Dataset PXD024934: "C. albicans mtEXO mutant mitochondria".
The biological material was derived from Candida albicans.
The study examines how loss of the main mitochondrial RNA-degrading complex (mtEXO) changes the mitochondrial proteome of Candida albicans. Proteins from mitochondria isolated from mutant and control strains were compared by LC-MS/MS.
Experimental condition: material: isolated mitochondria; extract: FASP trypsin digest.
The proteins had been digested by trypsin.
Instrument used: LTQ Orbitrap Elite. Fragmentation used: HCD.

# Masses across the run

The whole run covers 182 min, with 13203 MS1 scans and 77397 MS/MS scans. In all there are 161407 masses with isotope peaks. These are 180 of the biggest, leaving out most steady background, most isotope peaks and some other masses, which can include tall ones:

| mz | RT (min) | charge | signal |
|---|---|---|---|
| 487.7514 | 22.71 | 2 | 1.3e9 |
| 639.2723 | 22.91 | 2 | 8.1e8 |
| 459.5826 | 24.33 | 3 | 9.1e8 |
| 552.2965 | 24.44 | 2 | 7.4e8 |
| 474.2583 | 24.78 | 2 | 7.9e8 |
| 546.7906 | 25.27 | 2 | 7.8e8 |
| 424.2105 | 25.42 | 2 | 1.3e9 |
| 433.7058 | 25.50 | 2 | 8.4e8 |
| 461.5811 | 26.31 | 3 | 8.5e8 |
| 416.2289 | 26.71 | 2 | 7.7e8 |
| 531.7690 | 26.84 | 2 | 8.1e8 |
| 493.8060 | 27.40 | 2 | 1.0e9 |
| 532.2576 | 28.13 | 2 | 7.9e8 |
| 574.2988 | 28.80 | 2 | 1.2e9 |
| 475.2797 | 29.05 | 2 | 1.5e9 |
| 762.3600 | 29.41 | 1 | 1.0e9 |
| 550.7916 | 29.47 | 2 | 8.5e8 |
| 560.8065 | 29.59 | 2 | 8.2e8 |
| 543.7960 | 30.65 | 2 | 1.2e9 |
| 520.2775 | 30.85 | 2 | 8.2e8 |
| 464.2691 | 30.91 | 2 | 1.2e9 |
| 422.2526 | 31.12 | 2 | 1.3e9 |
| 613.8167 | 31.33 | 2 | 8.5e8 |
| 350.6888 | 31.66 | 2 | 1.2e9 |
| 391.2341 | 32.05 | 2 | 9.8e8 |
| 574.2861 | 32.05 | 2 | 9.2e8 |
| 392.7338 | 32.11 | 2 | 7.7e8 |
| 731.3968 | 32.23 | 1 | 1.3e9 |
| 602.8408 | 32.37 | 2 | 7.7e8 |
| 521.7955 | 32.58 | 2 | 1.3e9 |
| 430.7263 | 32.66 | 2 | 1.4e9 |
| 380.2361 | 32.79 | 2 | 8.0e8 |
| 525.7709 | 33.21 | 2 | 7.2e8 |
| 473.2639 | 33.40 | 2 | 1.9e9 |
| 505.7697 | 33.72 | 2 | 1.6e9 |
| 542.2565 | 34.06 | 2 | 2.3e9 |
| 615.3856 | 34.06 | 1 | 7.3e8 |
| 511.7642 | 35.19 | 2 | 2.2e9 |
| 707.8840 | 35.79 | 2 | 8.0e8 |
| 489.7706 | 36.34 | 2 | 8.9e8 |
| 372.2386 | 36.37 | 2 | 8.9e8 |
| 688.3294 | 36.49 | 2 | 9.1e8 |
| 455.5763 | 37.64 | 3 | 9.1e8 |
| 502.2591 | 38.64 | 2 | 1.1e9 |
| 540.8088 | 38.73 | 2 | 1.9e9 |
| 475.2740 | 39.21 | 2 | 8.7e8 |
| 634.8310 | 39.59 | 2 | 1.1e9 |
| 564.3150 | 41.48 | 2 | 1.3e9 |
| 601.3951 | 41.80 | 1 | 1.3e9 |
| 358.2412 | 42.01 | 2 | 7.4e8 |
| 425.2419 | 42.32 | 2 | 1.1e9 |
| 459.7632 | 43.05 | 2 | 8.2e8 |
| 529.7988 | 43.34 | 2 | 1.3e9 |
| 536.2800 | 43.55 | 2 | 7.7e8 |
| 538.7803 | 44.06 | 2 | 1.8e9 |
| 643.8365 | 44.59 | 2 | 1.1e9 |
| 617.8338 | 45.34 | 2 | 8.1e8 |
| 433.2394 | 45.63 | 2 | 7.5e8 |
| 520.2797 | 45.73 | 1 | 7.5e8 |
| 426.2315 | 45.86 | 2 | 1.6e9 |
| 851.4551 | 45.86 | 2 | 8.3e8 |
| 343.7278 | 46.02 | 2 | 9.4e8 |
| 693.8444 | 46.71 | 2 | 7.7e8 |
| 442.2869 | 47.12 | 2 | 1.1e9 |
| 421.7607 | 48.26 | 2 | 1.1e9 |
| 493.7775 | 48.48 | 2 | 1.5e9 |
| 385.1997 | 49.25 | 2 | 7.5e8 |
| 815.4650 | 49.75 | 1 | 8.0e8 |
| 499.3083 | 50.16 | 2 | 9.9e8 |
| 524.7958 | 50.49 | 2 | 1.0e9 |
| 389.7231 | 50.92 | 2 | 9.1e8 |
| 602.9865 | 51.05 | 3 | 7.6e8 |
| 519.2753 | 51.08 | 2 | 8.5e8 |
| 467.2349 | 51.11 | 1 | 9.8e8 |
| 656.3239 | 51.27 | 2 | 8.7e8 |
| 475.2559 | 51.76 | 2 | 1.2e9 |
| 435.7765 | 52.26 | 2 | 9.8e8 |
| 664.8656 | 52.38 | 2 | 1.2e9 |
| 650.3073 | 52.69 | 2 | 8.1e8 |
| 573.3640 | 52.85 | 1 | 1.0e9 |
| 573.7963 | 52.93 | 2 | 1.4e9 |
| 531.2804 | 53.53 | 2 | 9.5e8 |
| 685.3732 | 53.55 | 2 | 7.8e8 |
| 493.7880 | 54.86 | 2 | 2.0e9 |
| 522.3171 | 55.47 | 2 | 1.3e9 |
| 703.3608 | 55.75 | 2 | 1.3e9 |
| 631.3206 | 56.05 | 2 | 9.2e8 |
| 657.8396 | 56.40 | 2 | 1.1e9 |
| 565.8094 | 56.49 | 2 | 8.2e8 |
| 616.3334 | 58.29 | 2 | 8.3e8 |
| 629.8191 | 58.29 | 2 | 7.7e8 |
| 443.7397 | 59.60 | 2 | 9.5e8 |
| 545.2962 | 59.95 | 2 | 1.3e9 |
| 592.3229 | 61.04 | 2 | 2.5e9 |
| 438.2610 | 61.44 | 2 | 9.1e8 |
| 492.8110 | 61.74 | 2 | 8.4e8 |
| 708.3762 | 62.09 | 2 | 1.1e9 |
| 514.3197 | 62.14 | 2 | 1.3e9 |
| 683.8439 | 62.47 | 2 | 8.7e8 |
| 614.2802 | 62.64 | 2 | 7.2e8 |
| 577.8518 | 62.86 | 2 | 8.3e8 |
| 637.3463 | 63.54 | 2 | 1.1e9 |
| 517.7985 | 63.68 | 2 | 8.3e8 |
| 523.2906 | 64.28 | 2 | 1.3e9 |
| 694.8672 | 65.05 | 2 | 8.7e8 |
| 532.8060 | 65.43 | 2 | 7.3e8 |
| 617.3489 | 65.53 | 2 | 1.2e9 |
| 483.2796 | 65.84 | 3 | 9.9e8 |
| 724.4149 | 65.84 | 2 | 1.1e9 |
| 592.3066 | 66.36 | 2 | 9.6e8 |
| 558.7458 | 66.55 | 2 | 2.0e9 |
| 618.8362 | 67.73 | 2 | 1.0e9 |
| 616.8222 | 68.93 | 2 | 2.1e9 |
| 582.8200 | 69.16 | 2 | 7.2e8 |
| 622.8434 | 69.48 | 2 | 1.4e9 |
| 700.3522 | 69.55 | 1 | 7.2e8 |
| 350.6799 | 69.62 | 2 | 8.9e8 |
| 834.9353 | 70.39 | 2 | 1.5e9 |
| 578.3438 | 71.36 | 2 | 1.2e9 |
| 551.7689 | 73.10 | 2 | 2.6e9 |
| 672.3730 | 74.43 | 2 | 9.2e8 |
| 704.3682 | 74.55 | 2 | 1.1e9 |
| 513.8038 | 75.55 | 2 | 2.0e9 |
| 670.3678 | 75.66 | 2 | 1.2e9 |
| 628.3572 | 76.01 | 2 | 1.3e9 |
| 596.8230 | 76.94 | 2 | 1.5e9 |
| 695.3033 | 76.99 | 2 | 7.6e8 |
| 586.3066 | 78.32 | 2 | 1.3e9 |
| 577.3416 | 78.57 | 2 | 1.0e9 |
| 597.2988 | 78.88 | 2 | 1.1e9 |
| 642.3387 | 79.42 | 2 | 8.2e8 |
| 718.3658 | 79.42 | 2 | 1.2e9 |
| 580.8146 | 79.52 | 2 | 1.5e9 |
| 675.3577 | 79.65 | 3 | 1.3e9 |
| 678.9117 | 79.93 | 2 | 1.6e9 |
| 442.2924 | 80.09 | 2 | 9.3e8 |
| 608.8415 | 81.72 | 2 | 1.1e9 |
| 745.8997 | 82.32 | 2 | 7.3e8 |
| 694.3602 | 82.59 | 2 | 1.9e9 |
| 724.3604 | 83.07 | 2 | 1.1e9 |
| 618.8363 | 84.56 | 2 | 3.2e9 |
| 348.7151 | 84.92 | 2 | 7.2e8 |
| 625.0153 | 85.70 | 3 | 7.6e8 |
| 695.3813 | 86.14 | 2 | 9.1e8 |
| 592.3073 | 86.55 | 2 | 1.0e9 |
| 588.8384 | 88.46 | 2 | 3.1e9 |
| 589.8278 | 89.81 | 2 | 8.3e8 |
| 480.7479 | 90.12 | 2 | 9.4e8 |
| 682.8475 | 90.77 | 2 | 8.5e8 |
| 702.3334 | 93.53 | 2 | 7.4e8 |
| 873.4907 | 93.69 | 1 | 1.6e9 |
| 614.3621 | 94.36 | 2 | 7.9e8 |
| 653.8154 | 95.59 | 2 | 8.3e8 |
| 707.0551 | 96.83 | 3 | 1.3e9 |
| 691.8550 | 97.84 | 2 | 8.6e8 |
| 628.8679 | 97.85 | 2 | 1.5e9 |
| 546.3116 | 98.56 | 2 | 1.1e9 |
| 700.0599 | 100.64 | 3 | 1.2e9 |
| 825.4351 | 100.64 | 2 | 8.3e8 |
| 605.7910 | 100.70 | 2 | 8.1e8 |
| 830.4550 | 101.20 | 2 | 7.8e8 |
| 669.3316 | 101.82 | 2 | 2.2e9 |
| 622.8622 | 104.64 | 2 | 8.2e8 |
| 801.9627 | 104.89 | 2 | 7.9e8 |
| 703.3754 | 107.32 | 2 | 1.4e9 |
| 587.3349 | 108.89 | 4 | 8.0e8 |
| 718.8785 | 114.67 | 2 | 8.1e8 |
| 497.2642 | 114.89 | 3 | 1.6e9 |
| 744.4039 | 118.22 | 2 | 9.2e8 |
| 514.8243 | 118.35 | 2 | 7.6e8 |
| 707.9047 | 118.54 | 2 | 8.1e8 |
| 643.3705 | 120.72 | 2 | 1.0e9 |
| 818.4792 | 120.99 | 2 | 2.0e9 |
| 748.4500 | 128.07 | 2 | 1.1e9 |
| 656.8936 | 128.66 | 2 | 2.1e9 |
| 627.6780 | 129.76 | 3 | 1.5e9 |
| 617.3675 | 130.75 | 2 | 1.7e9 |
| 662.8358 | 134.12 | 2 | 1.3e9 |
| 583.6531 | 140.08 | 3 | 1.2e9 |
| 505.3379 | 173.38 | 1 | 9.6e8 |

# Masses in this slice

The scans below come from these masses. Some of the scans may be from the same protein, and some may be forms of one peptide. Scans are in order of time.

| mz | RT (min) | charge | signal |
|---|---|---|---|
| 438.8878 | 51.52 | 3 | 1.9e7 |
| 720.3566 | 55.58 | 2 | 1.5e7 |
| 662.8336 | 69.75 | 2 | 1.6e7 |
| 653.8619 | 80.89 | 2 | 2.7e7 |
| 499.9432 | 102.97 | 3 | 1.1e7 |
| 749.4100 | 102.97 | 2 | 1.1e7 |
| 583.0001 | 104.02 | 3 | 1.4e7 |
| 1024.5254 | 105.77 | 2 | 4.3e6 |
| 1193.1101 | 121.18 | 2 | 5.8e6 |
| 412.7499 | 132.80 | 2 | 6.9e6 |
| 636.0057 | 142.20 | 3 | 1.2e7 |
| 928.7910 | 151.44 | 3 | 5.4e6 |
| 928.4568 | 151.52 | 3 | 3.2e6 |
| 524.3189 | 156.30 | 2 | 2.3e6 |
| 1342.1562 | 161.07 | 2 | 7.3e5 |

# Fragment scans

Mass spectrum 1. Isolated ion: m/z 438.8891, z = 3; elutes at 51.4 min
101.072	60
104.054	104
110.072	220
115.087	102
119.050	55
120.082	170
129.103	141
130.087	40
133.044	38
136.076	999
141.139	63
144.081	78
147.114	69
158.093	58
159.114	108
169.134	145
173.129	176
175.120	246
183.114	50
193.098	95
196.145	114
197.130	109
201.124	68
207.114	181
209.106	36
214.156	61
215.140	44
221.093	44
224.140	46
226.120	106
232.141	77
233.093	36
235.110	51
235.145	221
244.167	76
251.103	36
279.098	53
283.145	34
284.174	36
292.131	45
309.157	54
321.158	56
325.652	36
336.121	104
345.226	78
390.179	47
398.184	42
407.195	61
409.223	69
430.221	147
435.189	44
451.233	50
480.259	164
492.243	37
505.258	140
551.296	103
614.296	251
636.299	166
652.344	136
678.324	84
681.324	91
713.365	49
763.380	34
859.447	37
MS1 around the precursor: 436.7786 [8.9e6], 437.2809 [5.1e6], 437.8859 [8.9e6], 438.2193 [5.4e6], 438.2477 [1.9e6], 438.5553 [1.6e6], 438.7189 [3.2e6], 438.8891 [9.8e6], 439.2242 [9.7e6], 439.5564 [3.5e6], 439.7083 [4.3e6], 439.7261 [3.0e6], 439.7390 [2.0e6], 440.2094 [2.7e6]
Candidate sequences: unassigned
Seems to contain ions of: YDGVPQTAAAYR, charge 3, m/z 437.89; its peaks: y_1 175.120; b_2 279.098; b_3 336.121; y_3 409.223; b_4 435.189; y_4 480.259; y_5 551.296; y_6 652.344

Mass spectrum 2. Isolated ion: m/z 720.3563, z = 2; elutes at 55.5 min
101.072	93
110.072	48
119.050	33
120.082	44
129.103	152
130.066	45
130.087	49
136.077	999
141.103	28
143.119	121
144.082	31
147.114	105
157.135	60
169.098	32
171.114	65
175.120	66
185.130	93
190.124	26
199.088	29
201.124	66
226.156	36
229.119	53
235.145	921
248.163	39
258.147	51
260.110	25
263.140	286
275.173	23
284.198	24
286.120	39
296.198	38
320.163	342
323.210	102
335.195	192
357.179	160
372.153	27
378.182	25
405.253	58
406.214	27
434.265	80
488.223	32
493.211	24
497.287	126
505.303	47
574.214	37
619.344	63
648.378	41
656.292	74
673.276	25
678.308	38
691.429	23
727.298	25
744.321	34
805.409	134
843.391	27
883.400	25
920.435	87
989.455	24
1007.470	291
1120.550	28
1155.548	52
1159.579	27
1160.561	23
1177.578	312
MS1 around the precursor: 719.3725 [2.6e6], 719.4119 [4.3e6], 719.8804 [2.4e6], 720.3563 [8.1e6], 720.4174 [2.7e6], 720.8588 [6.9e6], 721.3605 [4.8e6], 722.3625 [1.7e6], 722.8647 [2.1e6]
Candidate sequences: {"YVGLSDGENAVSTK": 0.99}
Protein: GTPase (MTG1, Q59UI0)
Fragment matches: y_1-H2O 129.103; y_1-NH3 130.087; Imm-Y 136.077; int. GL-CO 143.119; y_1 147.114; int. GL 171.114; int. LS 201.124; a_2 235.145; y_2 248.163; int. GLS 258.147; b_2 263.140; b_3 320.163; y_3 335.195; int. GENA 372.153; y_4 434.265; y_5 505.303; y_6 619.344; y_8 805.409; y_9 920.435; y_10-H2O 989.455; y_10 1007.470; y_11 1120.550; y_12-NH3 1160.561; y_12 1177.578

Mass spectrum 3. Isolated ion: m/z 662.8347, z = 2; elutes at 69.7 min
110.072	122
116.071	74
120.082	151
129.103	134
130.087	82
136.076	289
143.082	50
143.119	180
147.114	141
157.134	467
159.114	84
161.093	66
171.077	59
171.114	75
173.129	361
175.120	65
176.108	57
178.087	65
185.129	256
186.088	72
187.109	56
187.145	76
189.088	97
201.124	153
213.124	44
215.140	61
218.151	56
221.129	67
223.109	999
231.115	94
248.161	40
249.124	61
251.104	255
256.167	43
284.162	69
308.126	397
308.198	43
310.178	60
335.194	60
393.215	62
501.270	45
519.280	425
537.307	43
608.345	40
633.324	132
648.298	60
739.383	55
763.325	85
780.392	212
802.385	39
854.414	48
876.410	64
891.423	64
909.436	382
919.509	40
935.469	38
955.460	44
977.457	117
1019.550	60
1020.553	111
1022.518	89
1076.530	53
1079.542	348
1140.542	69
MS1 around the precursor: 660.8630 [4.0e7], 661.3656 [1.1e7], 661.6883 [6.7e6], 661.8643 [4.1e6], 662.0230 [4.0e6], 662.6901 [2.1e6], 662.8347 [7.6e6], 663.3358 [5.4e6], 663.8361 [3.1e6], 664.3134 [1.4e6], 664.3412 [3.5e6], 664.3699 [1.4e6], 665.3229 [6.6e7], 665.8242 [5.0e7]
Candidate sequences: {"AIANTDMANLYK": 0.99}
Protein: mRNA decay factor PAT1 domain-containing protein (CAALFM_C404870CA, A0A1D8PM60)
Fragment matches: y_1-H2O 129.103; y_1-NH3 130.087; Imm-Y 136.076; y_1 147.114; a_2 157.134; b_2 185.129; b_3 256.167; y_2 310.178; y_4 537.307; y_5 608.345; y_6 739.383; y_7 854.414; y_8 955.460; y_10 1140.542

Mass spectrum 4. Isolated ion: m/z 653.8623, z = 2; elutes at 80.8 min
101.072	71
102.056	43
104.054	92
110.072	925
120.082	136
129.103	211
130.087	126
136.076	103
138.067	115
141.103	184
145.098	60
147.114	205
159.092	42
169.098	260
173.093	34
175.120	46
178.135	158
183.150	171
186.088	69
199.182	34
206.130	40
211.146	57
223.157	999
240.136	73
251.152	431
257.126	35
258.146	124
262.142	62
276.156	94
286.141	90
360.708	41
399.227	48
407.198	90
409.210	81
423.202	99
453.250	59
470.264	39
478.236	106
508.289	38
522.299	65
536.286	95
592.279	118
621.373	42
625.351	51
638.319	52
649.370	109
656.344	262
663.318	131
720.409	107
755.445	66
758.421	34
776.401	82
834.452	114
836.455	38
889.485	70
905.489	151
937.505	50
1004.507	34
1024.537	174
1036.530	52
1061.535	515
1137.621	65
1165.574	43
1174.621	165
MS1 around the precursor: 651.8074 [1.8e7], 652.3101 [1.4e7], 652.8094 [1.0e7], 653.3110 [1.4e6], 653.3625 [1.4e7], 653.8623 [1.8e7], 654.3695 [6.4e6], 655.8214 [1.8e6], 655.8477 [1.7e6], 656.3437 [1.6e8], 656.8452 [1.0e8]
Candidate sequences: {"APISTTNVLFDK via the M+1 peak": 0.99}
Protein: GTPase (MTG1, Q59UI0)
Fragment matches: Imm-F 120.082; y_1-H2O 129.103; y_1-NH3 130.087; a_2 141.103; y_1 147.114; b_2 169.098; y_2 262.142; y_3 409.210; b_5 470.264; y_4 522.299; y_7 836.455; y_8 937.505; y_9 1024.537; y_10 1137.621

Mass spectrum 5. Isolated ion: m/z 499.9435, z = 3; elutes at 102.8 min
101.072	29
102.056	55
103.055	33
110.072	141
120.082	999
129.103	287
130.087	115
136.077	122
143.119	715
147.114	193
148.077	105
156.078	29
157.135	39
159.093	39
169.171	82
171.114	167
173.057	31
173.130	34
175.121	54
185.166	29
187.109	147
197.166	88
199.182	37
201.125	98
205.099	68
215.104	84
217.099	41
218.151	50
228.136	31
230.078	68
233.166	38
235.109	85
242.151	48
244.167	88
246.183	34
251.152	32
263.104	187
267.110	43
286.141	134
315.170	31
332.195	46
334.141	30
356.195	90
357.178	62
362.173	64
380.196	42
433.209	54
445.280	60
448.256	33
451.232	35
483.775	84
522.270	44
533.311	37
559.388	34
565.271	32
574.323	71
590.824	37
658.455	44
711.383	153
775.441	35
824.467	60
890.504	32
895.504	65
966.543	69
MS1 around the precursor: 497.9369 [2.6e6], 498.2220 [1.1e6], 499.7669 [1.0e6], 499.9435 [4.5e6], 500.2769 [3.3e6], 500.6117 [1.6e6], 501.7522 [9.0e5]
Candidate sequences: {"GLFDVAAIHEINAK": 0.99}
Protein: GTPase (MTG1, Q59UI0)
Fragment matches: Imm-E 102.056; Imm-H 110.072; Imm-F 120.082; y_1-H2O 129.103; y_1-NH3 130.087; a_2 143.119; y_1 147.114; b_2 171.114; int. DV-CO 187.109; y_2-NH3 201.125; int. DV 215.104; y_2 218.151; int. IN 228.136; int. FD-CO 235.109; int. VAA 242.151; int. IH 251.152; int. FD 263.104; int. HE 267.110; int. DVA 286.141; y_3-NH3 315.170; y_3 332.195; y_6²⁺ 356.195; int. EIN 357.178; int. FDV 362.173; int. IHE 380.196; b_4 433.209; y_4 445.280; y_8²⁺ 448.256; int. AIHE 451.232; y_9²⁺ 483.775; y_10²⁺ 533.311; y_5 574.323; y_11²⁺ 590.824; y_6 711.383; y_7 824.467; y_8 895.504; y_9 966.543

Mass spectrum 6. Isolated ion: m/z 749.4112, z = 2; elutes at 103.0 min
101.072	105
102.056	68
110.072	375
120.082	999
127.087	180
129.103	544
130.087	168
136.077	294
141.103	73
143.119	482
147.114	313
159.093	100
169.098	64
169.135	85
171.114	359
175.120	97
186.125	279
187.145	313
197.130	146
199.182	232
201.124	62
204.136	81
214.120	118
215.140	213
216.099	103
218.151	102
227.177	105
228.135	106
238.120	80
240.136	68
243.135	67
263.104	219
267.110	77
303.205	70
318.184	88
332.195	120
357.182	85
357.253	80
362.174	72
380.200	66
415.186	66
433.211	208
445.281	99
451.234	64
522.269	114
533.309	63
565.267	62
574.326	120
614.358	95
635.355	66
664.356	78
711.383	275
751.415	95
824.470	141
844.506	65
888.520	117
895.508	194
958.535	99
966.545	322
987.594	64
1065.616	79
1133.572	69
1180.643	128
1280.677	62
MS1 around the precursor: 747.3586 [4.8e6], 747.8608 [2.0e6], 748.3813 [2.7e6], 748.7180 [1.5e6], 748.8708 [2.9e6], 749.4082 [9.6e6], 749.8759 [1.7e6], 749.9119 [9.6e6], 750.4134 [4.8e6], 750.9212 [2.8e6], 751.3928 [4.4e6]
The same neutral mass as scan 5, at another charge and at about the same time. The peaks in common include that scan's y_3, y_4, y_5, y_6, y_7, y_8, y_9 and y_10²⁺.
Candidate sequences: {"GLFDVAAIHEINAK": 0.99}
Protein: GTPase (MTG1, Q59UI0)
Fragment matches: Imm-E 102.056; Imm-H 110.072; Imm-F 120.082; y_1-H2O 129.103; y_1-NH3 130.087; a_2 143.119; y_1 147.114; b_2 171.114; y_2-NH3 201.124; int. EI-CO 215.140; y_2 218.151; int. IN 228.135; int. EI 243.135; int. FD 263.104; int. HE 267.110; b_3 318.184; y_3 332.195; int. EIN 357.182; int. FDV 362.174; b_4 433.211; y_4 445.281; int. AIHE 451.234; y_10²⁺ 533.309; y_5 574.326; y_12²⁺ 664.356; y_6 711.383; y_7 824.470; y_8 895.508; y_9 966.545; y_10 1065.616; y_11 1180.643; b_12 1280.677

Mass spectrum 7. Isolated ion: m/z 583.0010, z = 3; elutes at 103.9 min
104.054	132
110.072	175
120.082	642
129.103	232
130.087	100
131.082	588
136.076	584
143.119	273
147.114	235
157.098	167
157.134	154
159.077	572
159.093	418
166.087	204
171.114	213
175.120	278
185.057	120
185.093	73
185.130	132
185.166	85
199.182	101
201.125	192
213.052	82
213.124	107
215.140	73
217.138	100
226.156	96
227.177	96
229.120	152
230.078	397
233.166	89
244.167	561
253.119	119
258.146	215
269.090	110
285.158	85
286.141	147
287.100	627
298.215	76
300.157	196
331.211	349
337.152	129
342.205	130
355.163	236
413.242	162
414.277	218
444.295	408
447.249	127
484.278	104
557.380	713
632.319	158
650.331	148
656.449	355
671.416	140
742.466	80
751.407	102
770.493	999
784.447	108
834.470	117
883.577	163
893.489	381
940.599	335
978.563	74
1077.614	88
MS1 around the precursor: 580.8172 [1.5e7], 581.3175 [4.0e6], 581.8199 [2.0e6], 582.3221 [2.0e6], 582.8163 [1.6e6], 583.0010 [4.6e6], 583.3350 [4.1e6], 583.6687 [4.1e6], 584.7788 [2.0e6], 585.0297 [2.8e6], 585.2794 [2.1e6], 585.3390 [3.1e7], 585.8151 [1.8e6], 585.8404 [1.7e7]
Candidate sequences: {"SAVADLLALPHSQSIPK": 0.90}
Protein: Genetic interactor of prohibitin 5, mitochondrial (CAALFM_C500050WA, A0A1D8PMU0)
Fragment matches: Imm-H 110.072; y_1-H2O 129.103; y_1-NH3 130.087; a_2 131.082; y_1 147.114; b_2 159.077; y_2-H2O 226.156; y_2 244.167; b_3 258.146; int. VAD 286.141; int. LLA 298.215; int. ADL 300.157; int. DLL 342.205; int. ADLL 413.242; y_8²⁺ 447.249; int. PHSQSI 650.331; y_8 893.489; y_10 1077.614

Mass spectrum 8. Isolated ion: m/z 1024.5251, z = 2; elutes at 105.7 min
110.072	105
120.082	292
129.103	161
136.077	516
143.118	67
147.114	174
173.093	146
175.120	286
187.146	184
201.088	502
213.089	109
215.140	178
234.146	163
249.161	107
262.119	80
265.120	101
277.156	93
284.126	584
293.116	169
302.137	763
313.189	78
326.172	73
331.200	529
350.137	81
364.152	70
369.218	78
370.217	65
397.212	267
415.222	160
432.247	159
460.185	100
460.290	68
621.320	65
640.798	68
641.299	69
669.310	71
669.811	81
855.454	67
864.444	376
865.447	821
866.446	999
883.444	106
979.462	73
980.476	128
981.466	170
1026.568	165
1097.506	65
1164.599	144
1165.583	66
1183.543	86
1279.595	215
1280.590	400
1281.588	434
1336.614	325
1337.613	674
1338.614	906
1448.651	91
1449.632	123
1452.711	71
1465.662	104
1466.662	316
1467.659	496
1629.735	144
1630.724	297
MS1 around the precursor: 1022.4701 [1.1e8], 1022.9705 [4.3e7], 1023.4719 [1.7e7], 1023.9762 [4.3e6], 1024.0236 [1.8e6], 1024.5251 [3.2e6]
Candidate sequences: {"GLFNVTNHPMEVIYTPSK via the M+1 peak": 0.85}
Protein: Genetic interactor of prohibitin 5, mitochondrial (CAALFM_C500050WA, A0A1D8PMU0)
Fragment matches: Imm-H 110.072; Imm-F 120.082; y_1-H2O 129.103; Imm-Y 136.077; a_2 143.118; y_1 147.114; y_2 234.146; y_3-H2O 313.189; y_3 331.200; y_4-NH3 415.222; y_4 432.247; a_8 855.454; y_15²⁺ 865.447; b_8 883.444; y_10 1164.599

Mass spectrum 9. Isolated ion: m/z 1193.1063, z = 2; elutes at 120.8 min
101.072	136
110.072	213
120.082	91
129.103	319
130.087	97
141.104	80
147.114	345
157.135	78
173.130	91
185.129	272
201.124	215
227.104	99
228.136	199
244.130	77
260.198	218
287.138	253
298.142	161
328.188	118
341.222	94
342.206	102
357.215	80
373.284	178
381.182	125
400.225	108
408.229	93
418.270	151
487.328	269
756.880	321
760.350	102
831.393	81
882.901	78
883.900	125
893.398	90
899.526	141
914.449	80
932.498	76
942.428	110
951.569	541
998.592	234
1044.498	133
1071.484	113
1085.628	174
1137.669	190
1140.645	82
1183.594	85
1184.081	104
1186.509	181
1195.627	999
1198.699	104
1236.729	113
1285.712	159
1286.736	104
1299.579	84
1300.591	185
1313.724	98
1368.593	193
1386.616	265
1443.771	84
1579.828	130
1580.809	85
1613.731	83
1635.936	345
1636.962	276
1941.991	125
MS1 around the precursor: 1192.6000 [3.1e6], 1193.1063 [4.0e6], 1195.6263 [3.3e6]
Candidate sequences: unassigned

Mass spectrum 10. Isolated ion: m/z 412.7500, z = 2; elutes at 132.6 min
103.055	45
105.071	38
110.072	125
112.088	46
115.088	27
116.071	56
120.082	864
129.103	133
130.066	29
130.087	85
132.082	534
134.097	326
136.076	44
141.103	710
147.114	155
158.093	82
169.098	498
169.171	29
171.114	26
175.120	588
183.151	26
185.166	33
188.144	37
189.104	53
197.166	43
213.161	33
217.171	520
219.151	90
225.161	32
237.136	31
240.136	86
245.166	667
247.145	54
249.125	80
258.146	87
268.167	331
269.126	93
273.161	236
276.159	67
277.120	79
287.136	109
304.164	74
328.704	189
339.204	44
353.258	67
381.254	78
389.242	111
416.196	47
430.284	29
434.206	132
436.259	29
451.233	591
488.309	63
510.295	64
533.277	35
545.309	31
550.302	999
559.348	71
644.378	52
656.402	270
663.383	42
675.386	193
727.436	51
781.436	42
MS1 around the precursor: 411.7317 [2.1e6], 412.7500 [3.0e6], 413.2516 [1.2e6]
Candidate sequences: {"QPIPEIK": 0.65, "QPIPIEK": 0.05}
Two adjacent residues could be the other way round.
Protein: Helicase (CAALFM_C306830CA, Q5ADM3), if the peptide is right
Fragment matches under the best match: y_1-H2O 129.103; y_1-NH3 130.087; y_1 147.114; b_3 339.204; y_3 389.242; b_4 436.259

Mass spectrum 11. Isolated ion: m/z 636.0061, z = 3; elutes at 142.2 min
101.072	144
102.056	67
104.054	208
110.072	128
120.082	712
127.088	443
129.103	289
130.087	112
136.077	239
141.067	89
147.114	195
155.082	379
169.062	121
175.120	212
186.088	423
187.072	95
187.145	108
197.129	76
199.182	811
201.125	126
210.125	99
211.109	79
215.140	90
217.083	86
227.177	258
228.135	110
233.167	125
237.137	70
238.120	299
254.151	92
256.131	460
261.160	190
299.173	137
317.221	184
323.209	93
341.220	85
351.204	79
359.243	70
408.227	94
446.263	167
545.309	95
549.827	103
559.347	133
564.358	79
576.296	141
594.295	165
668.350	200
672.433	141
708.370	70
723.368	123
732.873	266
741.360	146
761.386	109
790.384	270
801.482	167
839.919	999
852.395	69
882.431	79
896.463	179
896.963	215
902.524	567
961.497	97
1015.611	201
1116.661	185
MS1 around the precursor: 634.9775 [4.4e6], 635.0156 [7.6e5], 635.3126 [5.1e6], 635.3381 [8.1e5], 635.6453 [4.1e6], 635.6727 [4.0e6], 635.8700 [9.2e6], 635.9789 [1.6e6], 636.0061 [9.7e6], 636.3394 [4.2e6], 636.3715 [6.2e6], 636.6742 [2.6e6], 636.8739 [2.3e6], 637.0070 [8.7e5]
Candidate sequences: {"IIVDEVRDEIFGVMNR via the M+1 peak": 0.99}
Protein: mRNA decay factor PAT1 domain-containing protein (CAALFM_C404870CA, A0A1D8PM60)
Fragment matches: Imm-E 102.056; Imm-M 104.054; Imm-F 120.082; y_1 175.120; a_2 199.182; b_2 227.177; y_5 576.296; y_11²⁺ 668.350; y_6 723.368; y_12²⁺ 732.873; y_13²⁺ 790.384; y_14²⁺ 839.919; y_15²⁺ 896.463; y_15²⁺ isotope 896.963

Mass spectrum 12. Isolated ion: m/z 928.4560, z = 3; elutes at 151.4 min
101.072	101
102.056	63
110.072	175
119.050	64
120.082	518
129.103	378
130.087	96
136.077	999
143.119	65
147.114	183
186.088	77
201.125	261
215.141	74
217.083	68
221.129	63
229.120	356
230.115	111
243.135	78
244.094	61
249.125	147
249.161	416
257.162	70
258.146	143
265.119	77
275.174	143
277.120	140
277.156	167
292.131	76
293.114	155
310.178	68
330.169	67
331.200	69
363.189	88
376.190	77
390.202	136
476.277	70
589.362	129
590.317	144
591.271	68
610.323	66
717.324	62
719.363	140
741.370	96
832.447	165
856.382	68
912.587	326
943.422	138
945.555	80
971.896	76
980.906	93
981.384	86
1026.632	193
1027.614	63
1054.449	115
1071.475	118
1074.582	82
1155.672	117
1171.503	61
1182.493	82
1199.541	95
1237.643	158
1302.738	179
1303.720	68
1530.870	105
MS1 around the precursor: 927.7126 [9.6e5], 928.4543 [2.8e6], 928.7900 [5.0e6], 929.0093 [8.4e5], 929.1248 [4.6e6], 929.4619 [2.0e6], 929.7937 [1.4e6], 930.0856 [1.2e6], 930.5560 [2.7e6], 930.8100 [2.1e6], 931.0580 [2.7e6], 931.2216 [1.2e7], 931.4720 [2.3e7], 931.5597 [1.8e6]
Candidate sequences: {"LYTDYIDHPTNNVYELLESIDQK": 0.90}
Protein: GTPase (MTG1, Q59UI0)
Fragment matches: Imm-Q 101.072; Imm-E 102.056; Imm-H 110.072; y_1-H2O 129.103; y_1-NH3 130.087; Imm-Y 136.077; y_1 147.114; a_2 249.161; y_2-H2O 257.162; y_2-NH3 258.146; y_2 275.174; b_2 277.156; int. LES 330.169; y_3 390.202; y_5 590.317; y_10-H2O²⁺ 610.323; y_6 719.363; y_7 832.447; y_9 1074.582; y_10 1237.643

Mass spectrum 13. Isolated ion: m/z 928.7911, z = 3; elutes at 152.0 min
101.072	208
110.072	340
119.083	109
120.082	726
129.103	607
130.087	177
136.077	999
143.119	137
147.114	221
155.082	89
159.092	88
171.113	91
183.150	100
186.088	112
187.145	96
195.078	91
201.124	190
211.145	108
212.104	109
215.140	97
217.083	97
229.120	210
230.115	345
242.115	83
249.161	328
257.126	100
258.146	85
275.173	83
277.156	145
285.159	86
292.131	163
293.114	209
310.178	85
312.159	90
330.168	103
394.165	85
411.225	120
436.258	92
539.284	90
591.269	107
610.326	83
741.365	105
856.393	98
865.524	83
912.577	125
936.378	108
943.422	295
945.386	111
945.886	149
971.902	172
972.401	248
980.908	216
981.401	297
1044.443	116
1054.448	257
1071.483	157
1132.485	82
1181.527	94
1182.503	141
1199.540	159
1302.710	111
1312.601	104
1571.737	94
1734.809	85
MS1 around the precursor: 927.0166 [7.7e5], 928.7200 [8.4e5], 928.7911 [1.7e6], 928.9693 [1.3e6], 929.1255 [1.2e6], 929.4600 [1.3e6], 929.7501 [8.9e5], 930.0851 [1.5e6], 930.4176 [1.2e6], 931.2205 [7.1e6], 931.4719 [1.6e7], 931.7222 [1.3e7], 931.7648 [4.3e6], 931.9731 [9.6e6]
Candidate sequences: {"LYTDYIDHPTNNVYELLESIDQK via the M+1 peak": 0.25}
Protein: GTPase (MTG1, Q59UI0), if the peptide is right
Fragment matches: Imm-Q 101.072; Imm-H 110.072; y_1-H2O 129.103; y_1-NH3 130.087; Imm-Y 136.077; y_1 147.114; a_2 249.161; y_2-NH3 258.146; y_2 275.173; b_2 277.156; int. LES 330.168

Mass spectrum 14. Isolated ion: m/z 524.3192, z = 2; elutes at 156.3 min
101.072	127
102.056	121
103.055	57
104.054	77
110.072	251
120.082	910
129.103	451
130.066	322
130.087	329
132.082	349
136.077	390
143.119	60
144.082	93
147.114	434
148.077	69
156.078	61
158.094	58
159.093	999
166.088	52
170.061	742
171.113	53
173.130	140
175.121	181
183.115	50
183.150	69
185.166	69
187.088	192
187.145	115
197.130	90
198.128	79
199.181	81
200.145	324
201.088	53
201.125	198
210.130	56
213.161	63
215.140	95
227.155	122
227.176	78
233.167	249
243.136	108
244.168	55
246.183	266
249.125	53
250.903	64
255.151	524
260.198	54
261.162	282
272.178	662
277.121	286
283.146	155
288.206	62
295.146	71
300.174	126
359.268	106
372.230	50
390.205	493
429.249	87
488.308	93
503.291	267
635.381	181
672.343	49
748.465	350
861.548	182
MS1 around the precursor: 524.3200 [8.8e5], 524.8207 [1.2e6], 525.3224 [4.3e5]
Candidate sequences: {"WLLFELVK": 0.99}
Protein: Geranylgeranyl transferase type-2 subunit alpha (BET4, O93829)
Fragment matches: Imm-E 102.056; Imm-F 120.082; y_1-H2O 129.103; y_1-NH3 130.087; y_1 147.114; Imm-W 159.093; y_2 246.183; a_2 272.178; b_2 300.174; y_3 359.268; int. LFE 390.205; y_4 488.308; int. LLFE 503.291; y_5 635.381; y_6 748.465; y_7 861.548

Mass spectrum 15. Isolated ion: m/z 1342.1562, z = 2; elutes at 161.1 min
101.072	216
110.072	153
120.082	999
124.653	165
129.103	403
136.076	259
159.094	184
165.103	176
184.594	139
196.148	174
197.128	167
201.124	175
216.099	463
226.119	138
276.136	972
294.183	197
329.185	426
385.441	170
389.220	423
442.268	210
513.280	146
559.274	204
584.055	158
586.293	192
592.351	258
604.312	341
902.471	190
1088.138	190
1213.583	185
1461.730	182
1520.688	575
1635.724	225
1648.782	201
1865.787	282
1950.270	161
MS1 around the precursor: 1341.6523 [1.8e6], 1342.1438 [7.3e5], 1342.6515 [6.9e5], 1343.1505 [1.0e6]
Candidate sequences: {"FQLSQIVTEDPYNEDFYAQVFK via the M+2 peak": 0.90}
Protein: mRNA decay factor PAT1 domain-containing protein (CAALFM_C404870CA, A0A1D8PM60)
Fragment matches: Imm-Q 101.072; Imm-F 120.082; y_1-H2O 129.103; Imm-Y 136.076; int. LS 201.124; int. SQ 216.099; b_2 276.136; y_2 294.183; int. QLS 329.185; b_3 389.220; int. LSQI 442.268; b_5-H2O 586.293; y_5 592.351; b_5 604.312; y_7 902.471; y_12 1520.688; y_13 1635.724; y_15 1865.787

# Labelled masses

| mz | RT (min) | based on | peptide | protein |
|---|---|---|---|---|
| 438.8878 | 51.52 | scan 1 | unknown | - |
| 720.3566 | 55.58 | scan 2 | YVGLSDGENAVSTK | MTG1 |
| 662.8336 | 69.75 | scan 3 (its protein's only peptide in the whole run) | AIANTDMANLYK | mRNA decay factor PAT1 domain-containing protein (A0A1D8PM60) (rests on one peptide) |
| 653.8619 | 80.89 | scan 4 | APISTTNVLFDK via the M+1 peak | MTG1 |
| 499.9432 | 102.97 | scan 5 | GLFDVAAIHEINAK | MTG1 |
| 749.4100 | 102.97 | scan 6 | GLFDVAAIHEINAK | MTG1 |
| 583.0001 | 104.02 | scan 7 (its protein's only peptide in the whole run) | SAVADLLALPHSQSIPK | Genetic interactor of prohibitin 5, mitochondrial (A0A1D8PMU0) (rests on one peptide) |
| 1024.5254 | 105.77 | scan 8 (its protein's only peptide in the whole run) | GLFNVTNHPMEVIYTPSK via the M+1 peak | Genetic interactor of prohibitin 5, mitochondrial (A0A1D8PMU0) (rests on one peptide) |
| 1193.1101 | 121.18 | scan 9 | unknown | - |
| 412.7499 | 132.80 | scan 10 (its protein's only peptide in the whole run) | QPIPEIK (uncertain) | Helicase (Q5ADM3), if the peptide is right (rests on one peptide) |
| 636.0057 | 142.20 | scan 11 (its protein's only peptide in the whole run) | IIVDEVRDEIFGVMNR via the M+1 peak | mRNA decay factor PAT1 domain-containing protein (A0A1D8PM60) (rests on one peptide) |
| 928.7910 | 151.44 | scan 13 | LYTDYIDHPTNNVYELLESIDQK via the M+1 peak (only a guess) | MTG1, if the peptide is right |
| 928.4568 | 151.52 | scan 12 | LYTDYIDHPTNNVYELLESIDQK | MTG1 |
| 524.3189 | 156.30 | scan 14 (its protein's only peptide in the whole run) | WLLFELVK | BET4 (rests on one peptide) |
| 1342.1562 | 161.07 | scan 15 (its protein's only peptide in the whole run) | FQLSQIVTEDPYNEDFYAQVFK via the M+2 peak | mRNA decay factor PAT1 domain-containing protein (A0A1D8PM60) (rests on one peptide) |

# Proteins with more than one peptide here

- Scans 2, 4, 5, 6 and 12: 4 peptides of GTPase (MTG1, Q59UI0). These scans cover residues 48-59, 148-161, 245-267 and 300-313 of its 368 residues. Scan 13 may belong here too.
- Scans 3, 11 and 15: 3 peptides of mRNA decay factor PAT1 domain-containing protein (CAALFM_C404870CA, A0A1D8PM60). These scans cover residues 346-367, 727-742 and 745-756 of its 785 residues.
- Scans 7 and 8: 2 peptides of Genetic interactor of prohibitin 5, mitochondrial (CAALFM_C500050WA, A0A1D8PMU0). These scans cover residues 36-52 and 146-163 of its 232 residues.